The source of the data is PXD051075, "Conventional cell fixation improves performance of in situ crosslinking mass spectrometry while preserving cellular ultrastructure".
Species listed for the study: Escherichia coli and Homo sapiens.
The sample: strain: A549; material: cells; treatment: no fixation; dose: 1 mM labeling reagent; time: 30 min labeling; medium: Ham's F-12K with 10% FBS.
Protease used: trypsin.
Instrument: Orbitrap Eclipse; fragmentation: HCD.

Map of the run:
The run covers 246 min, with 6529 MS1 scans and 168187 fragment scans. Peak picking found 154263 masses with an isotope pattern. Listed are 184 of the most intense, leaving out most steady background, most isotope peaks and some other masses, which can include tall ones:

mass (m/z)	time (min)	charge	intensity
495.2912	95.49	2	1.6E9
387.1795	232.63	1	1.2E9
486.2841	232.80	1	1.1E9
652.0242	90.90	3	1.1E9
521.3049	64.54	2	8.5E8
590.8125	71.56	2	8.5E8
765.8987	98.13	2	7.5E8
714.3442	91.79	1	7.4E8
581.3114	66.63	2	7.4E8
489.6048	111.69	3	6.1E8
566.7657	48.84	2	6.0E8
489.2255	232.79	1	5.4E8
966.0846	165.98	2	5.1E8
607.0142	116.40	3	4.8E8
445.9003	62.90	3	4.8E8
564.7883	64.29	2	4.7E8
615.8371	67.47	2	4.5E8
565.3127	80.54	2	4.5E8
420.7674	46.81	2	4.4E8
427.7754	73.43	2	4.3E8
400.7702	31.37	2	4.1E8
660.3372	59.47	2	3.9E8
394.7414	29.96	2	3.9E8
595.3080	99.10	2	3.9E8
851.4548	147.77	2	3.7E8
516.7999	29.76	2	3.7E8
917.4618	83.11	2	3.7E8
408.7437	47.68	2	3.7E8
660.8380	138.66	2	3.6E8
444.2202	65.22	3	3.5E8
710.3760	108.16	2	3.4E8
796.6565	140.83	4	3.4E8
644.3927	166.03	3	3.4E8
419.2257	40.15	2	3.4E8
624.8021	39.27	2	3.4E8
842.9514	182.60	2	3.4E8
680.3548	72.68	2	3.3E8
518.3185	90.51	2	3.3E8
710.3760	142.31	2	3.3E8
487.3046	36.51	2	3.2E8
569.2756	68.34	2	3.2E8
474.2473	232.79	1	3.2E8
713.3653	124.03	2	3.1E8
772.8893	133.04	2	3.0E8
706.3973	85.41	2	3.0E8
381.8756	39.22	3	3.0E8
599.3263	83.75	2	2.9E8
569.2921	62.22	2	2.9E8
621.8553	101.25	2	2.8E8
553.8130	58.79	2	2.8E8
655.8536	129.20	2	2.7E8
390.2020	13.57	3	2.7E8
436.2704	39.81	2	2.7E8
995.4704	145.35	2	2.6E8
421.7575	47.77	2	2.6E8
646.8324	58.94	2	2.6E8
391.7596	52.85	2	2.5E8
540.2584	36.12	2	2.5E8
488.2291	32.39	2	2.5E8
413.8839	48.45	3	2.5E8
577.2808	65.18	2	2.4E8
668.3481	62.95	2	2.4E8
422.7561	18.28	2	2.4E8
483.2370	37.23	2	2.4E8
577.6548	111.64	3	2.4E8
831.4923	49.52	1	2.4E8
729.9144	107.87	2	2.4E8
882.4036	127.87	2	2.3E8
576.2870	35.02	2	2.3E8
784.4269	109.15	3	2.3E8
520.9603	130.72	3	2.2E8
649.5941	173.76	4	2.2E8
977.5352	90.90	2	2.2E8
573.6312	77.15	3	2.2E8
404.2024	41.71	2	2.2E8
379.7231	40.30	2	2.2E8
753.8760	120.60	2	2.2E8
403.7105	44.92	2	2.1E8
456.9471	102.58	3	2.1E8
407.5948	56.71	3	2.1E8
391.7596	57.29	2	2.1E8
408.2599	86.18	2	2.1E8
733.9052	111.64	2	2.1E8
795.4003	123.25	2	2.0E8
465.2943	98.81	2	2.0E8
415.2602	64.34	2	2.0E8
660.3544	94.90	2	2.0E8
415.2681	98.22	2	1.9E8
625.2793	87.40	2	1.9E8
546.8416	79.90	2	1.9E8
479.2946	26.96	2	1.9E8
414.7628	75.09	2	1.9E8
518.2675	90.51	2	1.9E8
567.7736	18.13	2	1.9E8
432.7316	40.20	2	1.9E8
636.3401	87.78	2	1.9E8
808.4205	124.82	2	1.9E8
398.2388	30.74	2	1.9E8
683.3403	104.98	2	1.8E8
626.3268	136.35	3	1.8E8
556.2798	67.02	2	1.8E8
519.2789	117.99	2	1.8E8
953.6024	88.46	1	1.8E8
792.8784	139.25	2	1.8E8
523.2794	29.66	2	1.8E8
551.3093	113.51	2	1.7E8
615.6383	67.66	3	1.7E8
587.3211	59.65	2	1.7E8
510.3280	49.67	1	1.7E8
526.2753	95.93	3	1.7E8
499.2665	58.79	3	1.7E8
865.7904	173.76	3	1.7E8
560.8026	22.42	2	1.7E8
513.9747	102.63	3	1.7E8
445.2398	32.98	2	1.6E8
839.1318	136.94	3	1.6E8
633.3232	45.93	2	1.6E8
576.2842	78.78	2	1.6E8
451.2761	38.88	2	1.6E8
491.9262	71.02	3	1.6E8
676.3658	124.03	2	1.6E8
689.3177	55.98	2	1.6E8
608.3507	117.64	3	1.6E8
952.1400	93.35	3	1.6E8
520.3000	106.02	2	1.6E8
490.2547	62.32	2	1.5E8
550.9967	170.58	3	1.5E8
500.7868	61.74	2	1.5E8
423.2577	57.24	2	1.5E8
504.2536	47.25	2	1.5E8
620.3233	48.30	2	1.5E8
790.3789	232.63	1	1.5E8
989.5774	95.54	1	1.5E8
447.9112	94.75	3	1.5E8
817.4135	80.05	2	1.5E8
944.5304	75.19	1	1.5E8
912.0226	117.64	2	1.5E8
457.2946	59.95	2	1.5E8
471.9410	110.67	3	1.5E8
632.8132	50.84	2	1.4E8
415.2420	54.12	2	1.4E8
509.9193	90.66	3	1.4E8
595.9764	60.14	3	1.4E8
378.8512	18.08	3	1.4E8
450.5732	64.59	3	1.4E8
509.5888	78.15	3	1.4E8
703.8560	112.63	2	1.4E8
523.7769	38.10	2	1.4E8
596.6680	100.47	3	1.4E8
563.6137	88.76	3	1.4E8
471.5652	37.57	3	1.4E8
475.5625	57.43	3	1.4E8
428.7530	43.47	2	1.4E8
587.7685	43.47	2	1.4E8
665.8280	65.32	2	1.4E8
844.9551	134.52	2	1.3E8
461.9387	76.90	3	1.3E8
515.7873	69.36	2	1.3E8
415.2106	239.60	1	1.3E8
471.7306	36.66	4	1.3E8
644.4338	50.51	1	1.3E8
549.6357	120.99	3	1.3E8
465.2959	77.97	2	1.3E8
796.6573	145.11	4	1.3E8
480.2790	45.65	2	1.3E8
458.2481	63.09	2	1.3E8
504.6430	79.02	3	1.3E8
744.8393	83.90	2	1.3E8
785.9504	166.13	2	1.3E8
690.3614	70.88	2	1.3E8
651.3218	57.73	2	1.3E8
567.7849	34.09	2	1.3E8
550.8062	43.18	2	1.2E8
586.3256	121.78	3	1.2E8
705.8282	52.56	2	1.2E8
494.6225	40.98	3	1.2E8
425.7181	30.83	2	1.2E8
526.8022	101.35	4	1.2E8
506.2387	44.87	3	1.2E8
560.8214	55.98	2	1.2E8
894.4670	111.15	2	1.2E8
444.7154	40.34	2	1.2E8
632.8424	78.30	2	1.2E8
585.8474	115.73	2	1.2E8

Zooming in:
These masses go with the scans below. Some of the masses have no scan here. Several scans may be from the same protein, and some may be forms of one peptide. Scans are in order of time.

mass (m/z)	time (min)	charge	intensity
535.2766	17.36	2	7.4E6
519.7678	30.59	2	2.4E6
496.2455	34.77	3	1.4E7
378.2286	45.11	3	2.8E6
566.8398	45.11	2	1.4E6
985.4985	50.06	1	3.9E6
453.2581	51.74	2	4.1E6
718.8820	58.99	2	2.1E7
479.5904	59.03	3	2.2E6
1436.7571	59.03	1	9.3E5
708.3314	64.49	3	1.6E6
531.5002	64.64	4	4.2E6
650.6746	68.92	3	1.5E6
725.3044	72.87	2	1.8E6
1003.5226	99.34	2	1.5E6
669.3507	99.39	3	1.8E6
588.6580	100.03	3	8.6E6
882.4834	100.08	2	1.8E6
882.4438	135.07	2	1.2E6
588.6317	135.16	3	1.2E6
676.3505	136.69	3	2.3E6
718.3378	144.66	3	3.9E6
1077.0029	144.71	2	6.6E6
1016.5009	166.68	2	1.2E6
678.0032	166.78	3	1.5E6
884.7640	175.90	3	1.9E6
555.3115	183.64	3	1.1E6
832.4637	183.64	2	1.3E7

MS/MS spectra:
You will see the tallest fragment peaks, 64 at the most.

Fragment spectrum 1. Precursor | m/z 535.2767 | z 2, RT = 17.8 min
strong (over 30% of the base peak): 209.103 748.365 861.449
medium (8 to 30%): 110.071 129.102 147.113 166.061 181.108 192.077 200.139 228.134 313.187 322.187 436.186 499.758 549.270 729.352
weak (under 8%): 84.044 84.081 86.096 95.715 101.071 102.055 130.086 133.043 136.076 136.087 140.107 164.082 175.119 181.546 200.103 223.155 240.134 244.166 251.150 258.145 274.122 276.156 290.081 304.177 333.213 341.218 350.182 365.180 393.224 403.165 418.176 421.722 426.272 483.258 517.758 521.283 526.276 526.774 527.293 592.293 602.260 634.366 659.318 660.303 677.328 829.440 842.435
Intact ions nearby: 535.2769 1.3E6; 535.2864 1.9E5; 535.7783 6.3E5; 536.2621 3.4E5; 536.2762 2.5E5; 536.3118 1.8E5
Assignment: AHIAQLC[+57.0215]EK 99%
Assigned peaks: imm. E-H2O at 84.04, imm. K-NH3 at 84.08, imm. L/I at 86.10, imm. Q at 101.07, imm. E at 102.06, imm. H at 110.07, y(1)-H2O at 129.10, y(1)-NH3 at 130.09, imm. C(cam) at 133.04, y(1) at 147.11, a(2) at 181.11, int. AQ at 200.10, b(2) at 209.10, int. HI-CO at 223.16, int. HI at 251.15, y(2)-H2O at 258.15, int. LC[+57.0215] at 274.12, y(2) at 276.16, int. C[+57.0215]E at 290.08, b(3)-H2O at 304.18, int. IAQ at 313.19, b(3) at 322.19, b(4) at 393.22, int. LC[+57.0215]E at 403.17, y(3)-H2O at 418.18, int. IAQL at 426.27, y(3) at 436.19, y(8) 2+ at 499.76, b(5) at 521.28, prec-H2O 2+ at 526.28, y(4) at 549.27, b(6) at 634.37, y(5)-H2O at 659.32, y(5)-NH3 at 660.30, y(5) at 677.33, y(6) at 748.37, y(7) at 861.45
Another precursor seems to contribute: NIIHGSDSVK [z=2] - b(2) at 228.13, y(3) at 333.21, b(3) at 341.22, y(6) at 592.29, y(7) at 729.35, y(8) at 842.44

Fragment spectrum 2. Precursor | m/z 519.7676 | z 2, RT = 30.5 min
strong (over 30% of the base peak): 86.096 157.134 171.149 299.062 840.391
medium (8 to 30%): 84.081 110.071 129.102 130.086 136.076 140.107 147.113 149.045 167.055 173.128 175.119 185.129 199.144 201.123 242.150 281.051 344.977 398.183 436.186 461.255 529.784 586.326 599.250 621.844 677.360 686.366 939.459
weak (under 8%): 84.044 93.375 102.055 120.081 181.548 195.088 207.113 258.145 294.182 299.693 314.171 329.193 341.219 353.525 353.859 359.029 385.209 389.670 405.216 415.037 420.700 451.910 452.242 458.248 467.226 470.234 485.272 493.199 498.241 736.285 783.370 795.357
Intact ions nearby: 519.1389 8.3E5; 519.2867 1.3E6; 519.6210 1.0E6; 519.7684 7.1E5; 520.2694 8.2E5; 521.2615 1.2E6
Assignment: VVGK[+56.0262]YC[+57.0215]EK 90%
Assigned peaks: imm. E-H2O at 84.04, imm. K-NH3 at 84.08, imm. E at 102.06, y(1)-H2O at 129.10, y(1)-NH3 at 130.09, imm. Y at 136.08, y(1) at 147.11, a(2) at 171.15, b(2) at 199.14, y(2)-H2O at 258.15, int. VGK[+56.0262] at 341.22, int. GK[+56.0262]Y at 405.22, y(6) 2+ at 420.70, y(3) at 436.19, y(7) 2+ at 470.23, b(5)-NH3 at 586.33, y(4) at 599.25, y(5) at 783.37, y(6) at 840.39, y(7) at 939.46

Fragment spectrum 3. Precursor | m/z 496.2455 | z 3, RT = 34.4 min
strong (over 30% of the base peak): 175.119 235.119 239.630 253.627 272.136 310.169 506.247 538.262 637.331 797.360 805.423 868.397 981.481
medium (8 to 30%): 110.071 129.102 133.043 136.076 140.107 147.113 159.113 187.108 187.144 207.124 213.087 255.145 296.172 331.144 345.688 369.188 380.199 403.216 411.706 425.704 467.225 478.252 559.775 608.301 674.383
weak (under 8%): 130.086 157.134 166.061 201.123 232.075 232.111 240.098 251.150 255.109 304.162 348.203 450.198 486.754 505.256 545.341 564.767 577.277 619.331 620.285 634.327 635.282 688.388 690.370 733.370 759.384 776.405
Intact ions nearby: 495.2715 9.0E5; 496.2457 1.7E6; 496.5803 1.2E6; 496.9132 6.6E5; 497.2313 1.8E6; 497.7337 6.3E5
Assignment: RDPHLAC[+57.0215]VAYER 99%
Assigned peaks: imm. H at 110.07, imm. C(cam) at 133.04, imm. Y at 136.08, y(1) at 175.12, int. PH-CO at 207.12, int. DP at 213.09, int. AC[+57.0215] at 232.08, int. PH at 235.12, int. HL at 251.15, b(4) 2+ at 253.63, b(2)-NH3 at 255.11, b(2) at 272.14, y(2) at 304.16, b(5) 2+ at 310.17, int. AC[+57.0215]V at 331.14, b(6) 2+ at 345.69, int. PHL at 348.20, b(3) at 369.19, b(7) 2+ at 425.70, y(3)-NH3 at 450.20, y(3) at 467.23, a(4) at 478.25, b(4) at 506.25, y(4) at 538.26, y(9) 2+ at 559.78, y(10) 2+ at 608.30, b(5) at 619.33, y(5) at 637.33, b(6) at 690.37, y(6) at 797.36, y(7) at 868.40, y(8) at 981.48

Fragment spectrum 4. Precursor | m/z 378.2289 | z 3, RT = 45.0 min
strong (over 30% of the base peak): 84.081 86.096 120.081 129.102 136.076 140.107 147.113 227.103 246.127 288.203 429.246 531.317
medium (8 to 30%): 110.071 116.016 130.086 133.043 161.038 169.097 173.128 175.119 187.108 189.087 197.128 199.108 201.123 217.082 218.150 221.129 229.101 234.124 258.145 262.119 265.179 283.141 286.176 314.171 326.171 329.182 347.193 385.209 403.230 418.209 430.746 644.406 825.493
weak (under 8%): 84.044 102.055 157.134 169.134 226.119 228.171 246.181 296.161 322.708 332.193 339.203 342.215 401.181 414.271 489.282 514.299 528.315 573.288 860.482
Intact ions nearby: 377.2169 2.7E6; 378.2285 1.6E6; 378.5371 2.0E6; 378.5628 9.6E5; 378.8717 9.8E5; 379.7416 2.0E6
Assignment: VKNFLK[+56.0262]EAK 90%
Assigned peaks: imm. E-H2O at 84.04, imm. K-NH3 at 84.08, imm. L/I at 86.10, imm. E at 102.06, imm. F at 120.08, y(1)-H2O at 129.10, y(1)-NH3 at 130.09, y(1) at 147.11, y(2)-NH3 at 201.12, y(2) at 218.15, b(2) at 228.17, y(3)-H2O at 329.18, b(3) at 342.22, y(3) at 347.19, int. K[+56.0262]EA at 385.21, b(4) at 489.28, y(4) at 531.32

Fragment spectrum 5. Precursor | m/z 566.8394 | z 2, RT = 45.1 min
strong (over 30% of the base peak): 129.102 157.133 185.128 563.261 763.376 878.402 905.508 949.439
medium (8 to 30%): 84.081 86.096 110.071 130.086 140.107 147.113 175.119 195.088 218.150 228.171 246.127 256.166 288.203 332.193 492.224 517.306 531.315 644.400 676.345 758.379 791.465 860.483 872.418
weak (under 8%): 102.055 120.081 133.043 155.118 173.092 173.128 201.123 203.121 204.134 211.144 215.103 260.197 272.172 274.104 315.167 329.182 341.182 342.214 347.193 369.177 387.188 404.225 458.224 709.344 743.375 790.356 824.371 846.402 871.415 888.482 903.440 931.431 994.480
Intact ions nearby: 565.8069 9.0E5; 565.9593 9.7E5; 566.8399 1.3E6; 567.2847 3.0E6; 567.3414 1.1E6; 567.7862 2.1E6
Same neutral mass as scan 4, in a different charge state and at about the same time. Shared peaks include that scan's b(2), b(3), y(1), y(2), y(3) and y(4).
Assignment: VKNFLK[+56.0262]EAK 90%
Assigned peaks: imm. K-NH3 at 84.08, imm. L/I at 86.10, imm. E at 102.06, imm. F at 120.08, y(1)-H2O at 129.10, y(1)-NH3 at 130.09, y(1) at 147.11, y(2)-NH3 at 201.12, b(2)-NH3 at 211.14, y(2) at 218.15, b(2) at 228.17, y(3)-H2O at 329.18, b(3) at 342.21, y(3) at 347.19, y(8) 2+ at 517.31, y(4) at 531.32, y(5) at 644.40, y(6) at 791.47, y(7)-NH3 at 888.48, y(7) at 905.51

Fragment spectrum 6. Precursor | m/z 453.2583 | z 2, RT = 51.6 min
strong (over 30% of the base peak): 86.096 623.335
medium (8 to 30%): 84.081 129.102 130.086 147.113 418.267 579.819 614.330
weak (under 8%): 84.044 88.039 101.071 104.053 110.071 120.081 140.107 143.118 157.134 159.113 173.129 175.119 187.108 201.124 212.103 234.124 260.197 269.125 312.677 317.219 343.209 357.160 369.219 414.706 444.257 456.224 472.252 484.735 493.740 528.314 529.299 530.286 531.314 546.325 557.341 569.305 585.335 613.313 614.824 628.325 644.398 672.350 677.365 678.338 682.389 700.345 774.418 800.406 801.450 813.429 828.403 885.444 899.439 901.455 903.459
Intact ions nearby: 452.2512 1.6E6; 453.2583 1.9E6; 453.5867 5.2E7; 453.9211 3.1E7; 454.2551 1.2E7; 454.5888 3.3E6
Assignment: NFLK[+56.0262]EAK 45%; alternatively something unlisted 55%
Assigned peaks: imm. E-H2O at 84.04, imm. K-NH3 at 84.08, imm. L/I at 86.10, imm. F at 120.08, y(1)-H2O at 129.10, y(1)-NH3 at 130.09, y(1) at 147.11, y(2)-NH3 at 201.12, a(2) at 234.12, prec-H2O 2+ at 444.26, y(4) at 531.31, y(5) at 644.40

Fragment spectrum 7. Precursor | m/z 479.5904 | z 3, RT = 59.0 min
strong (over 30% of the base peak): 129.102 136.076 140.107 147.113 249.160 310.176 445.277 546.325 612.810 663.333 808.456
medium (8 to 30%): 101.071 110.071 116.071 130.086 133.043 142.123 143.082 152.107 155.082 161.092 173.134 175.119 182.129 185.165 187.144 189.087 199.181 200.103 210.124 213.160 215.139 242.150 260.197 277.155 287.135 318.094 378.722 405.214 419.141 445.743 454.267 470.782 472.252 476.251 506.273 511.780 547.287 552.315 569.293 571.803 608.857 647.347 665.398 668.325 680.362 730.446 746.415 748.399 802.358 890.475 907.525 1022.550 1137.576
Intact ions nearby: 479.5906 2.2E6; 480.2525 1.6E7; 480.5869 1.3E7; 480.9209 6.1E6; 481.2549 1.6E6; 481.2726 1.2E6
Assignment: YIQAAC[+57.0215]K[+56.0262]TGQIK 90%
Assigned peaks: imm. Q at 101.07, y(1)-H2O at 129.10, y(1)-NH3 at 130.09, imm. C(cam) at 133.04, imm. Y at 136.08, y(1) at 147.11, a(2) at 249.16, y(2) at 260.20, b(2) at 277.16, int. TGQ at 287.14, b(3) at 405.21, y(4) at 445.28, y(7) 2+ at 445.74, y(8)-H2O 2+ at 472.25, b(4) at 476.25, y(5) at 546.33, b(5) at 547.29, y(10)-H2O 2+ at 571.80, y(6) at 730.45, y(7) at 890.48

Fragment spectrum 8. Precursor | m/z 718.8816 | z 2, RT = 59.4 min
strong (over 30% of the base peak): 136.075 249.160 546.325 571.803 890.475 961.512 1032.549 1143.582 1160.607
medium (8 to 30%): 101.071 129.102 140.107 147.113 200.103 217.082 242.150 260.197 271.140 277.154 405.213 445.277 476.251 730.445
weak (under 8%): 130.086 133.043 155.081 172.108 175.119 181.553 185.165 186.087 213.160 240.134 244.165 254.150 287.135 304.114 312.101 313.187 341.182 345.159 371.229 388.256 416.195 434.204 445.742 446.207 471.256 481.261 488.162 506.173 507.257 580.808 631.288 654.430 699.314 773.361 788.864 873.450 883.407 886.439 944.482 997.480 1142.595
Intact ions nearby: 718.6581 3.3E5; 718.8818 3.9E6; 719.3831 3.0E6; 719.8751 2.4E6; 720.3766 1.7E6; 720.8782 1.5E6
The same neutral mass as scan 7, at another charge and at about the same time. Recurring here: scan 7's b(4), y(1), y(2), y(4), y(5), y(6), y(7) and y(7) 2+.
Assignment: YIQAAC[+57.0215]K[+56.0262]TGQIK 90%
Assigned peaks: imm. Q at 101.07, y(1)-H2O at 129.10, y(1)-NH3 at 130.09, imm. C(cam) at 133.04, imm. Y at 136.08, y(1) at 147.11, int. QA-CO at 172.11, int. GQ at 186.09, int. QA at 200.10, int. IQ at 242.15, a(2) at 249.16, y(2) at 260.20, int. QAA at 271.14, b(2) at 277.15, int. TGQ at 287.14, int. IQA at 313.19, int. C[+57.0215]K[+56.0262] at 345.16, y(3)-NH3 at 371.23, y(3) at 388.26, b(3) at 405.21, int. AC[+57.0215]K[+56.0262] at 416.20, y(4) at 445.28, y(7) 2+ at 445.74, int. C[+57.0215]K[+56.0262]T at 446.21, int. K[+56.0262]TGQ at 471.26, b(4) at 476.25, y(8) 2+ at 481.26, y(5) at 546.33, y(10)-H2O 2+ at 571.80, y(10) 2+ at 580.81, y(6) at 730.45, y(7)-NH3 at 873.45, y(7) at 890.48, y(8)-NH3 at 944.48, y(8) at 961.51, y(9) at 1032.55, y(10)-H2O at 1142.60, y(10)-NH3 at 1143.58, y(10) at 1160.61

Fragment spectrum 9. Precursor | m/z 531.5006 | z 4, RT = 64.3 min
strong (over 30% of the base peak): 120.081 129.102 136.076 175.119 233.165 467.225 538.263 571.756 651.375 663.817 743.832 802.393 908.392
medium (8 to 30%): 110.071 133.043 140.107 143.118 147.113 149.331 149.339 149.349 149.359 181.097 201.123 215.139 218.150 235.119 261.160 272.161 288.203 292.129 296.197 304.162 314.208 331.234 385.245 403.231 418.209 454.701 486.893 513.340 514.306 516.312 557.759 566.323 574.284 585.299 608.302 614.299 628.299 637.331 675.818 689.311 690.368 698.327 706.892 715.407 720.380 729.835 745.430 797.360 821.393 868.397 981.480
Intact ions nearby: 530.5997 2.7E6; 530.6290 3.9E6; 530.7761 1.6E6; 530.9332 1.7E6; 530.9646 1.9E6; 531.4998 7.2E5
Against scan 3, this peptide measures about 636.26 Da heavier. Shared peaks include that scan's y(2), y(3), y(4), y(5), y(6), y(7), y(8) and y(10) 2+. Shifted by that mass, divided by the ion's charge: scan 3's b(2) to 908.39 (b(6) here), b(4) 2+ to 571.76 (b(8) 2+ here), b(5) 2+ to 628.30 (b(9) 2+ here), b(6) 2+ to 663.82 (b(10) 2+ here), b(7) 2+ to 743.83 (b(11) 2+ here).
Assignment: YC[+57.0215]EK[+56.0262]RDPHLAC[+57.0215]VAYER 65%; alternatively something unlisted 35%
Assigned peaks: imm. H at 110.07, imm. C(cam) at 133.04, imm. Y at 136.08, y(1) at 175.12, int. PH at 235.12, y(2) at 304.16, b(6) 2+ at 454.70, y(3) at 467.23, y(4) at 538.26, b(8) 2+ at 571.76, int. EK[+56.0262]RD at 585.30, y(10) 2+ at 608.30, b(9) 2+ at 628.30, y(5) at 637.33, b(10) 2+ at 663.82, b(11) 2+ at 743.83, y(6) at 797.36, y(7) at 868.40, b(6) at 908.39, y(8) at 981.48

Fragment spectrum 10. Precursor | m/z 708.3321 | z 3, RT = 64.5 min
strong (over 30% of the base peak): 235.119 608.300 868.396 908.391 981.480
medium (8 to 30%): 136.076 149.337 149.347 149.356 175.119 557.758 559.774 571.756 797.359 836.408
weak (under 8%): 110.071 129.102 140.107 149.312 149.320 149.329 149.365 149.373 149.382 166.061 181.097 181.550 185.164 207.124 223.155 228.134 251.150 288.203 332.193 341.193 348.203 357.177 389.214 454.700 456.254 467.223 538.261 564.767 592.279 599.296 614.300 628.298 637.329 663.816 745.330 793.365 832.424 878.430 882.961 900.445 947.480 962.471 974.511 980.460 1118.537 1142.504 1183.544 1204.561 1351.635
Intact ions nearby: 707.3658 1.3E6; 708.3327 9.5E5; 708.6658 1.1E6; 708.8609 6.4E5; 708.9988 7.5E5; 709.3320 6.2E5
Compared with scan 3, this peptide measures about 636.26 Da heavier. Shared peaks include scan 3's y(3), y(4), y(5), y(6), y(7), y(8), y(9) 2+ and y(10) 2+. Shifted by that mass, divided by the ion's charge: scan 3's b(2) to 908.39 (b(6) here), b(4) to 1142.50 (b(8) here), b(4) 2+ to 571.76 (b(8) 2+ here), b(5) 2+ to 628.30 (b(9) 2+ here), b(6) 2+ to 663.82 (b(10) 2+ here).
Assignment: YC[+57.0215]EK[+56.0262]RDPHLAC[+57.0215]VAYER 85%; alternatively something unlisted 15%
Assigned peaks: imm. H at 110.07, imm. Y at 136.08, y(1) at 175.12, int. PH-CO at 207.12, int. HL-CO at 223.16, int. PH at 235.12, int. HL at 251.15, int. PHL at 348.20, b(6) 2+ at 454.70, int. K[+56.0262]RD at 456.25, y(3) at 467.22, y(4) at 538.26, y(9) 2+ at 559.77, b(8) 2+ at 571.76, y(10)-H2O 2+ at 599.30, y(10) 2+ at 608.30, b(9) 2+ at 628.30, y(5) at 637.33, b(10) 2+ at 663.82, b(5) at 793.37, y(6) at 797.36, y(7) at 868.40, y(14) 2+ at 900.45, b(6) at 908.39, y(15) 2+ at 980.46, y(8) at 981.48, y(9) at 1118.54, b(8) at 1142.50

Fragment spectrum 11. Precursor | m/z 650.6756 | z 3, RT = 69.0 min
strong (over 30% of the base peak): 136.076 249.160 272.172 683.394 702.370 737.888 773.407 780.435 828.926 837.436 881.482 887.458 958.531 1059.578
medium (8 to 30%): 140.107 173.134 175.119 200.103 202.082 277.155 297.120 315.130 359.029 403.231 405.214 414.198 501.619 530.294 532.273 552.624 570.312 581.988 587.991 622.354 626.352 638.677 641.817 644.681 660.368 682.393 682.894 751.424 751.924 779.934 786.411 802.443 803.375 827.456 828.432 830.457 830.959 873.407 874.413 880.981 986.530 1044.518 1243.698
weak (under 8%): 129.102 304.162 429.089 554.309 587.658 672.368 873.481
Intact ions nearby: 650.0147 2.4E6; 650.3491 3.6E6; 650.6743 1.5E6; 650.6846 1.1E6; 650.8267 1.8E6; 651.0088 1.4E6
Compared with scan 7, this peptide measures about 513.26 Da heavier. Shared peaks include that scan's b(2) and b(3). Shifted by that mass, divided by the ion's charge: that scan's y(1) to 660.37 (y(5) here), y(4) to 958.53 (y(8) here), y(5) to 1059.58 (y(9) here), y(6) to 1243.70 (y(10) here), y(7) 2+ to 702.37 (y(11) 2+ here).
Assignment: YIQAAC[+57.0215]K[+56.0262]TGQIKEVER 90%
Assigned peaks: imm. Y at 136.08, y(1) at 175.12, int. QA at 200.10, a(2) at 249.16, b(2) at 277.16, y(2) at 304.16, y(3) at 403.23, b(3) at 405.21, y(9) 2+ at 530.29, y(4) at 532.27, y(10) 2+ at 622.35, y(5) at 660.37, y(11) 2+ at 702.37, y(12) 2+ at 737.89, y(13) 2+ at 773.41, y(14)-H2O 2+ at 828.43, y(14)-NH3 2+ at 828.93, y(14) 2+ at 837.44, b(7)-NH3 at 874.41, y(8) at 958.53, y(9) at 1059.58, y(10) at 1243.70

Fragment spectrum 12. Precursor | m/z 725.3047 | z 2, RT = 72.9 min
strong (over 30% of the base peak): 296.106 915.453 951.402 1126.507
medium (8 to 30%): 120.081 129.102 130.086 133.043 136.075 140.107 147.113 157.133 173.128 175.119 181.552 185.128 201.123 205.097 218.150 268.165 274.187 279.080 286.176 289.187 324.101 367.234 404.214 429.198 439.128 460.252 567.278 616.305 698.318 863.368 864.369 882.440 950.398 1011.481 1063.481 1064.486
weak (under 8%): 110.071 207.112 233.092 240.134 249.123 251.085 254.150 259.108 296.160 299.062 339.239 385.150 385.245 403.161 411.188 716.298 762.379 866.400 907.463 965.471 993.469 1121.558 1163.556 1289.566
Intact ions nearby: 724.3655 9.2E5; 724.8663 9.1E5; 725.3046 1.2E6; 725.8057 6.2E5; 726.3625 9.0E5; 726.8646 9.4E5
Assignment: C[+57.0215]YDEK[+56.0262]MYDAAK 90%
Assigned peaks: y(1)-H2O at 129.10, y(1)-NH3 at 130.09, a(1) at 133.04, imm. Y at 136.08, y(1) at 147.11, y(2)-NH3 at 201.12, y(2) at 218.15, y(3) at 289.19, a(2) at 296.11, b(2) at 324.10, y(4) at 404.21, int. DEK[+56.0262]-H2O at 411.19, int. DEK[+56.0262] at 429.20, b(3) at 439.13, y(5) at 567.28, y(6) at 698.32, prec-H2O 2+ at 716.30, y(7) at 882.44, y(8)-H2O at 993.47, y(8) at 1011.48, y(9) at 1126.51, y(10) at 1289.57

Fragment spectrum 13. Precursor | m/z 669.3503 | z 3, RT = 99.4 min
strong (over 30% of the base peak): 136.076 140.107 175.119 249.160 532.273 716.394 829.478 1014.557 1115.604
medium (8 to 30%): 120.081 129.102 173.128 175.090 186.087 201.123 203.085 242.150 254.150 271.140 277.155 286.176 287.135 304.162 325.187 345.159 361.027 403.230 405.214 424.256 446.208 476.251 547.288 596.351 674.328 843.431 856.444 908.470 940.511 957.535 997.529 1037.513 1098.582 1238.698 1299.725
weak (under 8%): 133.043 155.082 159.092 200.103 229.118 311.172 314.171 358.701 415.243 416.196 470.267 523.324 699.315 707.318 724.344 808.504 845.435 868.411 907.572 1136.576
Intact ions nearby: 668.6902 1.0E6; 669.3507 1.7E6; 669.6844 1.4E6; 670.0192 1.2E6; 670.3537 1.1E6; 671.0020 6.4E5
Against scan 11, this peptide measures about 56.02 Da heavier. Shared peaks include that scan's b(2), b(3), y(1), y(2), y(3) and y(4). Moved by the same mass: that scan's y(5) to 716.39, y(8) to 1014.56, y(9) to 1115.60, y(10) to 1299.73.
Assignment: YIQAAC[+57.0215]K[+56.0262]TGQIK[+56.0262]EVER 90%
Assigned peaks: imm. C(cam) at 133.04, imm. Y at 136.08, y(1) at 175.12, int. GQ at 186.09, int. QA at 200.10, int. EV-CO at 201.12, int. EV at 229.12, int. IQ at 242.15, a(2) at 249.16, int. QAA at 271.14, b(2) at 277.16, int. K[+56.0262]T at 286.18, y(2)-NH3 at 287.14, y(2) at 304.16, int. K[+56.0262]E at 314.17, int. C[+57.0215]K[+56.0262] at 345.16, y(5) 2+ at 358.70, y(3) at 403.23, b(3) at 405.21, y(6) 2+ at 415.24, int. AC[+57.0215]K[+56.0262] at 416.20, int. C[+57.0215]K[+56.0262]T at 446.21, y(7)-H2O 2+ at 470.27, b(4) at 476.25, y(4) at 532.27, b(5) at 547.29, b(6) at 707.32, y(5) at 716.39, y(6) at 829.48, b(14)-NH3 2+ at 843.43, y(14)-H2O 2+ at 856.44, y(7)-NH3 at 940.51, y(7) at 957.54, y(8)-NH3 at 997.53, y(8) at 1014.56, y(9)-NH3 at 1098.58, y(9) at 1115.60, y(10) at 1299.73

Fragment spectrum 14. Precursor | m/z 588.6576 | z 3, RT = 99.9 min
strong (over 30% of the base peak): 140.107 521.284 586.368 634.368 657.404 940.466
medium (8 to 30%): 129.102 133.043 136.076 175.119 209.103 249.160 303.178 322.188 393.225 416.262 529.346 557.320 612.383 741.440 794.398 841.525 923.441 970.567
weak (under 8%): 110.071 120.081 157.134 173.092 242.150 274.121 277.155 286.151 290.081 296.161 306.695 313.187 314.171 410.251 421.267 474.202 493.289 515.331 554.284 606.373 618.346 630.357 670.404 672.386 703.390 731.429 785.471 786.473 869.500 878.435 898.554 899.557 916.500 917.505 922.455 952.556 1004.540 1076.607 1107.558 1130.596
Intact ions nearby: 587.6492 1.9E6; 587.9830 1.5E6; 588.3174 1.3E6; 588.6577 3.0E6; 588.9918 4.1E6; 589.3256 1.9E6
Relative to scan 1, the neutral mass is about 694.41 Da heavier. Recurring here: scan 1's b(2), b(3), b(4), b(5) and b(6). Moved by the same mass: scan 1's y(1) to 841.53 (y(7) here), y(2) to 970.57 (y(8) here), y(3) to 1130.60 (y(9) here).
Assignment: AHIAQLC[+57.0215]EK[+56.0262]AGLLQR 90%
Assigned peaks: imm. H at 110.07, imm. C(cam) at 133.04, y(1) at 175.12, b(2) at 209.10, int. QL at 242.15, int. LC[+57.0215] at 274.12, y(2)-NH3 at 286.15, int. C[+57.0215]E at 290.08, int. EK[+56.0262]-H2O at 296.16, y(2) at 303.18, int. IAQ at 313.19, int. EK[+56.0262] at 314.17, b(3) at 322.19, b(4) at 393.23, y(3) at 416.26, y(7) 2+ at 421.27, int. C[+57.0215]EK[+56.0262] at 474.20, a(5) at 493.29, b(5) at 521.28, y(4) at 529.35, b(9) 2+ at 554.28, y(5) at 586.37, a(6) at 606.37, b(6) at 634.37, y(6) at 657.40, b(7) at 794.40, y(7) at 841.53, b(8) at 923.44, y(8)-H2O at 952.56, y(8) at 970.57, b(9) at 1107.56, y(9) at 1130.60

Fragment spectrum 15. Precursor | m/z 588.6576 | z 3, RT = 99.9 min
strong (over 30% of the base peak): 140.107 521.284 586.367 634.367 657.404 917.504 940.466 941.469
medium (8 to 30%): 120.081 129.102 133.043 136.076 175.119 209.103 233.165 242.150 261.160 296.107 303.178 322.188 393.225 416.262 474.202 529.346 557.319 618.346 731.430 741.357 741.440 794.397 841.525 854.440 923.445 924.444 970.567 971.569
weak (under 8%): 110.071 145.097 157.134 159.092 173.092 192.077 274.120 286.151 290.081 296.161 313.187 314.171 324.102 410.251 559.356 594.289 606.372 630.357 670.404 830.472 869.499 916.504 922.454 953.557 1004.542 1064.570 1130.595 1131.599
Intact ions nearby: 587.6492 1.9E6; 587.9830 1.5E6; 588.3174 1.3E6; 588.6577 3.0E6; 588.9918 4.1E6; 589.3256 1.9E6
Same precursor as scan 14 and at about the same time. Shared peaks include that scan's y(2), y(3), y(4), y(5), y(6), y(7), y(8) and y(9).
Assignment: AHIAQLC[+57.0215]EK[+56.0262]AGLLQR 90%
Assigned peaks: imm. H at 110.07, imm. C(cam) at 133.04, y(1) at 175.12, b(2) at 209.10, int. QL at 242.15, int. LC[+57.0215] at 274.12, y(2)-NH3 at 286.15, int. C[+57.0215]E at 290.08, int. EK[+56.0262]-H2O at 296.16, y(2) at 303.18, int. IAQ at 313.19, int. EK[+56.0262] at 314.17, b(3) at 322.19, b(4) at 393.23, y(3) at 416.26, int. C[+57.0215]EK[+56.0262] at 474.20, b(5) at 521.28, y(4) at 529.35, y(5) at 586.37, a(6) at 606.37, b(6) at 634.37, y(6) at 657.40, b(7) at 794.40, y(7) at 841.53, b(8) at 923.45, b(8) isotope at 924.44, y(8) at 970.57, y(8) isotope at 971.57, y(9) at 1130.60, y(9) isotope at 1131.60

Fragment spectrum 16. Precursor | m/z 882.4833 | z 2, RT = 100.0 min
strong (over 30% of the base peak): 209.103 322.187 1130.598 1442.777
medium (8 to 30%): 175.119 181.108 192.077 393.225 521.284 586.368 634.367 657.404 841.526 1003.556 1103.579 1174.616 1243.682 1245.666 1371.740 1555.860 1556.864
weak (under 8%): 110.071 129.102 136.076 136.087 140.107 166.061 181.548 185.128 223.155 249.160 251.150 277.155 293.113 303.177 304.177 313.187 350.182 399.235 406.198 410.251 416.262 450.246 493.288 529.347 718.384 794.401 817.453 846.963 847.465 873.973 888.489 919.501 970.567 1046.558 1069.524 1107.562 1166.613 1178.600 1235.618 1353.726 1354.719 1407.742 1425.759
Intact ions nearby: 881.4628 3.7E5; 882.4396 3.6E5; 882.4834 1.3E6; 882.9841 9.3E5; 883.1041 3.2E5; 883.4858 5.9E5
Same neutral mass as scan 14, in a different charge state and at about the same time. Shared peaks include that scan's y(2), y(3), y(4), y(5), y(6), y(7), y(8) and y(9).
Assignment: AHIAQLC[+57.0215]EK[+56.0262]AGLLQR 90%
Assigned peaks: imm. H at 110.07, y(1) at 175.12, a(2) at 181.11, int. IA at 185.13, b(2) at 209.10, int. HI-CO at 223.16, int. HI at 251.15, y(2) at 303.18, b(3)-H2O at 304.18, int. IAQ at 313.19, b(3) at 322.19, b(4) at 393.23, y(3)-NH3 at 399.24, y(3) at 416.26, int. HIAQ at 450.25, a(5) at 493.29, b(5) at 521.28, y(4) at 529.35, y(5) at 586.37, b(6) at 634.37, y(6) at 657.40, b(7) at 794.40, y(7) at 841.53, y(14) 2+ at 846.96, y(14) 2+ isotope at 847.47, prec-NH3 2+ at 873.97, y(8) at 970.57, b(9) at 1107.56, y(9) at 1130.60, b(10) at 1178.60, b(11) at 1235.62, y(10) at 1243.68, y(11)-H2O at 1353.73, y(11)-NH3 at 1354.72, y(11) at 1371.74, y(12)-NH3 at 1425.76, y(12) at 1442.78, y(13) at 1555.86, y(13) isotope at 1556.86

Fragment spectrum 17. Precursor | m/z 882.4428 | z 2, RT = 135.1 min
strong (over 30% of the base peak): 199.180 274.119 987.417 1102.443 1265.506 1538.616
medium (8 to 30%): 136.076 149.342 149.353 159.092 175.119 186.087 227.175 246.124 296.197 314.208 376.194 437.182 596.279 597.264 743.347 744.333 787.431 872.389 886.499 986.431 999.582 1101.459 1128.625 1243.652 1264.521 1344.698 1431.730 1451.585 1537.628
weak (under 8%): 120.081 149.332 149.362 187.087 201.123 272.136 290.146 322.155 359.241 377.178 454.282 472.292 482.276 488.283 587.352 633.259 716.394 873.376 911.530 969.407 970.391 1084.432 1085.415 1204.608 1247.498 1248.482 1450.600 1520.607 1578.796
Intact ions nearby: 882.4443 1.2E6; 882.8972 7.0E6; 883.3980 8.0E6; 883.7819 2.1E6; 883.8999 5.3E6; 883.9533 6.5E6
Assignment: GQFSTDELVAEVEK[+56.0262]R 90%
Assigned peaks: imm. F at 120.08, y(1) at 175.12, b(2) at 186.09, y(2) at 359.24, y(3) at 488.28, y(4) at 587.35, y(5) at 716.39, y(6) at 787.43, y(7) at 886.50, y(8) at 999.58, y(9) at 1128.63, y(10) at 1243.65, y(11) at 1344.70, y(12) at 1431.73, y(13) at 1578.80

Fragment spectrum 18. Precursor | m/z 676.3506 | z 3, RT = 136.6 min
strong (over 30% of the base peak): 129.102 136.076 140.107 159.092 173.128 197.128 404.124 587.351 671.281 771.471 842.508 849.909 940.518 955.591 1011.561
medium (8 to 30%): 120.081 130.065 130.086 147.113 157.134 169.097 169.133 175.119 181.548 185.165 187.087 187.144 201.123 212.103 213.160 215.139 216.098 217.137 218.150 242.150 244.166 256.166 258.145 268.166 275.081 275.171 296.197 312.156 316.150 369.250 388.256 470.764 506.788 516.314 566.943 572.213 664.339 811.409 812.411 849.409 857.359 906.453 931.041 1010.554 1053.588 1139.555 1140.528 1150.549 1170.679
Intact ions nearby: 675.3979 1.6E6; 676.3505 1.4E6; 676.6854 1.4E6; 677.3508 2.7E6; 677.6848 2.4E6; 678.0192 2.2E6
Assignment: C[+57.0215]NEPAVWSQLAK[+56.0262]AQLQK 90%
Assigned peaks: y(1)-H2O at 129.10, y(1)-NH3 at 130.09, y(1) at 147.11, imm. W at 159.09, y(2)-NH3 at 258.15, int. PAV at 268.17, b(2) at 275.08, y(2) at 275.17, int. LAK[+56.0262] at 369.25, y(3) at 388.26, b(3) at 404.12, y(4) at 516.31, b(5) at 572.21, y(5) at 587.35, b(6) at 671.28, y(6) at 771.47, y(7) at 842.51, b(7) at 857.36, y(8) at 955.59, y(10) at 1170.68

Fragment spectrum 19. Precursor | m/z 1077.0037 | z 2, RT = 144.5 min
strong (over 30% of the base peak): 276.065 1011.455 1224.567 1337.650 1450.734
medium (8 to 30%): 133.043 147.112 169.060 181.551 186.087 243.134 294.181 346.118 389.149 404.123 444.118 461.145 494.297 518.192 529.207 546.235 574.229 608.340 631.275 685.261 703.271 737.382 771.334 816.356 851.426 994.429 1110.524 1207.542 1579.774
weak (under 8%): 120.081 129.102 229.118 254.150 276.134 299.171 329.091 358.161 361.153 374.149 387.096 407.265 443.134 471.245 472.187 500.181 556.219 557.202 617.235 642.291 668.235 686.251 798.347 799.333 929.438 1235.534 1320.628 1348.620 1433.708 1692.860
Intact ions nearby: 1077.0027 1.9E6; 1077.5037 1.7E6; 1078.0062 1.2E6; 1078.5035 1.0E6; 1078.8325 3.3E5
Assignment: GQC[+57.0215]DLELINVC[+57.0215]NENSLFK 99%
Assigned peaks: imm. F at 120.08, y(1)-H2O at 129.10, imm. C(cam) at 133.04, y(1) at 147.11, b(2)-NH3 at 169.06, b(2) at 186.09, int. DL at 229.12, int. LE at 243.13, int. C[+57.0215]D at 276.07, y(2) at 294.18, b(3)-NH3 at 329.09, b(3) at 346.12, int. DLE at 358.16, int. NVC[+57.0215] at 374.15, int. C[+57.0215]DL at 389.15, int. QC[+57.0215]D at 404.12, y(3) at 407.27, b(4)-H2O at 443.13, b(4)-NH3 at 444.12, b(4) at 461.15, int. DLEL at 471.25, y(4) at 494.30, int. C[+57.0215]DLE at 518.19, a(5) at 546.24, b(5)-H2O at 556.22, b(5)-NH3 at 557.20, b(5) at 574.23, y(5) at 608.34, b(6)-H2O at 685.26, b(6) at 703.27, y(6) at 737.38, b(7)-H2O at 798.35, b(7)-NH3 at 799.33, b(7) at 816.36, y(7) at 851.43, b(8) at 929.44, y(8)-NH3 at 994.43, y(8) at 1011.46, y(9) at 1110.52, y(10)-NH3 at 1207.54, y(10) at 1224.57, y(11)-NH3 at 1320.63, y(11) at 1337.65, y(12)-NH3 at 1433.71, y(12) at 1450.73, y(13) at 1579.77, y(14) at 1692.86

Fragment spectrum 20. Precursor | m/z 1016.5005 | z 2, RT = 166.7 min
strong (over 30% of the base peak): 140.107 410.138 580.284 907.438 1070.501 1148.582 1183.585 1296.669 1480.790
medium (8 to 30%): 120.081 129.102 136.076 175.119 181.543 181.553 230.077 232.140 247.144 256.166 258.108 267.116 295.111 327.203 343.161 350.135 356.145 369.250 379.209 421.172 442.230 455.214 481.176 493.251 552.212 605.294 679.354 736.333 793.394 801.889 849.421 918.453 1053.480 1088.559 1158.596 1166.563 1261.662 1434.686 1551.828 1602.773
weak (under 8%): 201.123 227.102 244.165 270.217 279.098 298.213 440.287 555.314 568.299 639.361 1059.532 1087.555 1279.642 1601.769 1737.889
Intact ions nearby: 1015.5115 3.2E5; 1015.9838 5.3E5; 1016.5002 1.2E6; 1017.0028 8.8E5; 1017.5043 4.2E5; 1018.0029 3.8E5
Assignment: MYDAAK[+56.0262]LLYNNVSNFGR 90%
Assigned peaks: imm. F at 120.08, imm. Y at 136.08, y(1) at 175.12, y(2) at 232.14, int. AK[+56.0262] at 256.17, int. DAA at 258.11, a(2) at 267.12, int. K[+56.0262]L-CO at 270.22, int. YD at 279.10, b(2) at 295.11, int. K[+56.0262]L at 298.21, int. AAK[+56.0262] at 327.20, int. YDA at 350.14, int. AK[+56.0262]L at 369.25, y(3) at 379.21, b(3) at 410.14, int. YDAA at 421.17, int. AAK[+56.0262]L at 440.29, int. DAAK[+56.0262] at 442.23, b(4) at 481.18, y(4) at 493.25, b(5) at 552.21, y(5) at 580.28, y(6) at 679.35, b(6) at 736.33, y(7) at 793.39, b(7) at 849.42, y(8) at 907.44, y(9)-NH3 at 1053.48, y(9) at 1070.50, y(10)-NH3 at 1166.56, y(10) at 1183.59, y(11)-NH3 at 1279.64, y(11) at 1296.67, y(12) at 1480.79, y(13) at 1551.83, y(15) at 1737.89

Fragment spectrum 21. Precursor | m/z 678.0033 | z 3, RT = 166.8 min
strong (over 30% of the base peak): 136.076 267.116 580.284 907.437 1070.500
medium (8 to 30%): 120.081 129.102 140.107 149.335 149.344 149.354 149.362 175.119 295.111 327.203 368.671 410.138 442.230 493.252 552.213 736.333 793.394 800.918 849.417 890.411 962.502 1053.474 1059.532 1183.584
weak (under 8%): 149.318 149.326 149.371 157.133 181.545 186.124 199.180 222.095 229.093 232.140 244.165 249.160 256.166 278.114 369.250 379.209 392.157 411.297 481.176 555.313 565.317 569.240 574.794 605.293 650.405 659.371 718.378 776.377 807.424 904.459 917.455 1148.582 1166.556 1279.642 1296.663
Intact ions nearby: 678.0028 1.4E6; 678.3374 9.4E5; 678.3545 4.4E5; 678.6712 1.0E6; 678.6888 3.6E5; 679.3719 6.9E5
Same neutral mass as scan 20, in a different charge state and at about the same time. Shared peaks include scan 20's y(3), y(4), y(5), y(7), y(8), y(9), y(10) and y(11).
Assignment: MYDAAK[+56.0262]LLYNNVSNFGR 90%
Assigned peaks: imm. F at 120.08, imm. Y at 136.08, y(1) at 175.12, int. NN at 229.09, y(2) at 232.14, int. AK[+56.0262] at 256.17, a(2) at 267.12, int. YN at 278.11, b(2) at 295.11, int. AAK[+56.0262] at 327.20, b(6) 2+ at 368.67, int. AK[+56.0262]L at 369.25, y(3) at 379.21, int. YNN at 392.16, b(3) at 410.14, int. K[+56.0262]LL at 411.30, int. DAAK[+56.0262] at 442.23, b(4) at 481.18, y(4) at 493.25, b(5) at 552.21, y(5) at 580.28, b(6) at 736.33, y(7) at 793.39, b(7) at 849.42, y(8)-NH3 at 890.41, y(8) at 907.44, b(8) at 962.50, y(9)-NH3 at 1053.47, y(9) at 1070.50, y(10)-NH3 at 1166.56, y(10) at 1183.58, y(11)-NH3 at 1279.64, y(11) at 1296.66

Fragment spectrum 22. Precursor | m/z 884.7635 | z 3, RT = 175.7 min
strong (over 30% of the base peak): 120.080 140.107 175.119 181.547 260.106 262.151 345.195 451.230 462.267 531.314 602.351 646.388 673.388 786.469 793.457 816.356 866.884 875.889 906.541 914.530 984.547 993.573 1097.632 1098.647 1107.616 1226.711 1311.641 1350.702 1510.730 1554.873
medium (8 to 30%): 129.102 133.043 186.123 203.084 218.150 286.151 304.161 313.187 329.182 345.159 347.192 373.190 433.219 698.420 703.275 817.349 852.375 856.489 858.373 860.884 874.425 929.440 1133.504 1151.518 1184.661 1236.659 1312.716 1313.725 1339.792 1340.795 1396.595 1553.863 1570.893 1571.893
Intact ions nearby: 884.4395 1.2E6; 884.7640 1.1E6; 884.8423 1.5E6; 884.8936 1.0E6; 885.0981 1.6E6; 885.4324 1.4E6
Relative to scan 19, the neutral mass is about 499.28 Da heavier. Shared peaks include that scan's b(6), b(7) and b(8). Moved by the same mass: that scan's y(1) to 646.39 (y(5) here), y(2) to 793.46 (y(6) here), y(3) to 906.54 (y(7) here), y(4) to 993.57 (y(8) here), y(5) to 1107.62 (y(9) here).
Assignment: GQC[+57.0215]DLELINVC[+57.0215]NENSLFK[+56.0262]SLSR 90%
Assigned peaks: imm. F at 120.08, imm. C(cam) at 133.04, y(1) at 175.12, y(2) at 262.15, y(4) at 462.27, y(5) at 646.39, b(6) at 703.28, y(6) at 793.46, b(7) at 816.36, y(7) at 906.54, b(8) at 929.44, y(8) at 993.57, y(9) at 1107.62, y(10) at 1236.66, y(11) at 1350.70, y(12) at 1510.73

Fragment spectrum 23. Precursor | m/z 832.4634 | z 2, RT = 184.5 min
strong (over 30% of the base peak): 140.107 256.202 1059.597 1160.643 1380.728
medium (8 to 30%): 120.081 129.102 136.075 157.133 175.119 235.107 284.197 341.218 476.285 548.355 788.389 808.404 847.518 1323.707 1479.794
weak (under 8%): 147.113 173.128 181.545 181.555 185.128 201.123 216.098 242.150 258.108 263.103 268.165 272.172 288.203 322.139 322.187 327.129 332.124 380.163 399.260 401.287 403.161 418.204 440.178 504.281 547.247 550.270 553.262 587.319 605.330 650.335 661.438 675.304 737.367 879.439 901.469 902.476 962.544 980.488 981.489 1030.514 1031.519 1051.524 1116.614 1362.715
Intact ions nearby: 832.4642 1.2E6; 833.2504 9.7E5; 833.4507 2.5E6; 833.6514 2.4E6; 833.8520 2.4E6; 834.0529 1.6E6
Assignment: K[+56.0262]VGYTPDWIFLLR 90%
Assigned peaks: imm. F at 120.08, imm. Y at 136.08, a(1) at 157.13, y(1) at 175.12, a(2) at 256.20, b(2) at 284.20, y(2) at 288.20, int. GYT at 322.14, b(3) at 341.22, y(3) at 401.29, a(4) at 476.29, b(4) at 504.28, y(4) at 548.36, b(5)-H2O at 587.32, b(5) at 605.33, y(5) at 661.44, y(6) at 847.52, y(7) at 962.54, y(8) at 1059.60, y(9) at 1160.64, y(10) at 1323.71, y(11)-H2O at 1362.72, y(11) at 1380.73, y(12) at 1479.79

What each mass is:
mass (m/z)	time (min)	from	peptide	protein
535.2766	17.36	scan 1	AHIAQLC[+57.0215]EK	CLTC (or a close relative)
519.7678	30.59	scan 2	VVGK[+56.0262]YC[+57.0215]EK	CLTC
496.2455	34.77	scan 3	RDPHLAC[+57.0215]VAYER	CLTC (or a close relative)
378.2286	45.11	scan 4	VKNFLK[+56.0262]EAK	CLTC (or a close relative)
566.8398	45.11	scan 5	VKNFLK[+56.0262]EAK	CLTC (or a close relative)
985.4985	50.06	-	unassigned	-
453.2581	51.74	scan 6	NFLK[+56.0262]EAK (only a guess)	CLTC (or a close relative), if the peptide is right
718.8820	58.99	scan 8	YIQAAC[+57.0215]K[+56.0262]TGQIK	CLTC (or a close relative)
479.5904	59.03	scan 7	YIQAAC[+57.0215]K[+56.0262]TGQIK	CLTC (or a close relative)
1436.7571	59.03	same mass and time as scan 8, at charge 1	YIQAAC[+57.0215]K[+56.0262]TGQIK	CLTC (or a close relative)
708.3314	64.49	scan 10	YC[+57.0215]EK[+56.0262]RDPHLAC[+57.0215]VAYER	CLTC (or a close relative)
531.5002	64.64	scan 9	YC[+57.0215]EK[+56.0262]RDPHLAC[+57.0215]VAYER (uncertain)	CLTC (or a close relative), if the peptide is right
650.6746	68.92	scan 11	YIQAAC[+57.0215]K[+56.0262]TGQIKEVER	CLTC (or a close relative)
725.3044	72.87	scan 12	C[+57.0215]YDEK[+56.0262]MYDAAK	CLTC
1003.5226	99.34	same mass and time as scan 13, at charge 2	YIQAAC[+57.0215]K[+56.0262]TGQIK[+56.0262]EVER	CLTC (or a close relative)
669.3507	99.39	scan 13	YIQAAC[+57.0215]K[+56.0262]TGQIK[+56.0262]EVER	CLTC (or a close relative)
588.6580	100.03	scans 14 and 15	AHIAQLC[+57.0215]EK[+56.0262]AGLLQR	CLTC
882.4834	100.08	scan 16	AHIAQLC[+57.0215]EK[+56.0262]AGLLQR	CLTC
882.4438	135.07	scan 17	GQFSTDELVAEVEK[+56.0262]R	CLTC (or a close relative)
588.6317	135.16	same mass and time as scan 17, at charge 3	GQFSTDELVAEVEK[+56.0262]R	CLTC (or a close relative)
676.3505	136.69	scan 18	C[+57.0215]NEPAVWSQLAK[+56.0262]AQLQK	CLTC
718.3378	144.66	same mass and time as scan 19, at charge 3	GQC[+57.0215]DLELINVC[+57.0215]NENSLFK	CLTC
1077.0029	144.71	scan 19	GQC[+57.0215]DLELINVC[+57.0215]NENSLFK	CLTC
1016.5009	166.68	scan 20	MYDAAK[+56.0262]LLYNNVSNFGR	CLTC
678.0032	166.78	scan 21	MYDAAK[+56.0262]LLYNNVSNFGR	CLTC
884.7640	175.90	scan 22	GQC[+57.0215]DLELINVC[+57.0215]NENSLFK[+56.0262]SLSR	CLTC
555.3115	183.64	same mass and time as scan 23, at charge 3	K[+56.0262]VGYTPDWIFLLR	CLTC (or a close relative)
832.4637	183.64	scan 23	K[+56.0262]VGYTPDWIFLLR	CLTC (or a close relative)

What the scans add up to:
- Scans 1, 2, 3, 4, 5, 7, 8, 10, 11, 12, 13, 14, 15, 16, 17, 18, 19, 20, 21, 22 and 23: 15 peptides of Clathrin heavy chain 1 (CLTC, Q00610). These scans cover residues 507-519, 611-625, 731-746, 759-767, 838-852, 904-945, 1102-1118 and 1205-1226 of its 1675 residues. 8 of the peptides could also come from a close relative. Scans 6 and 9 may belong here too.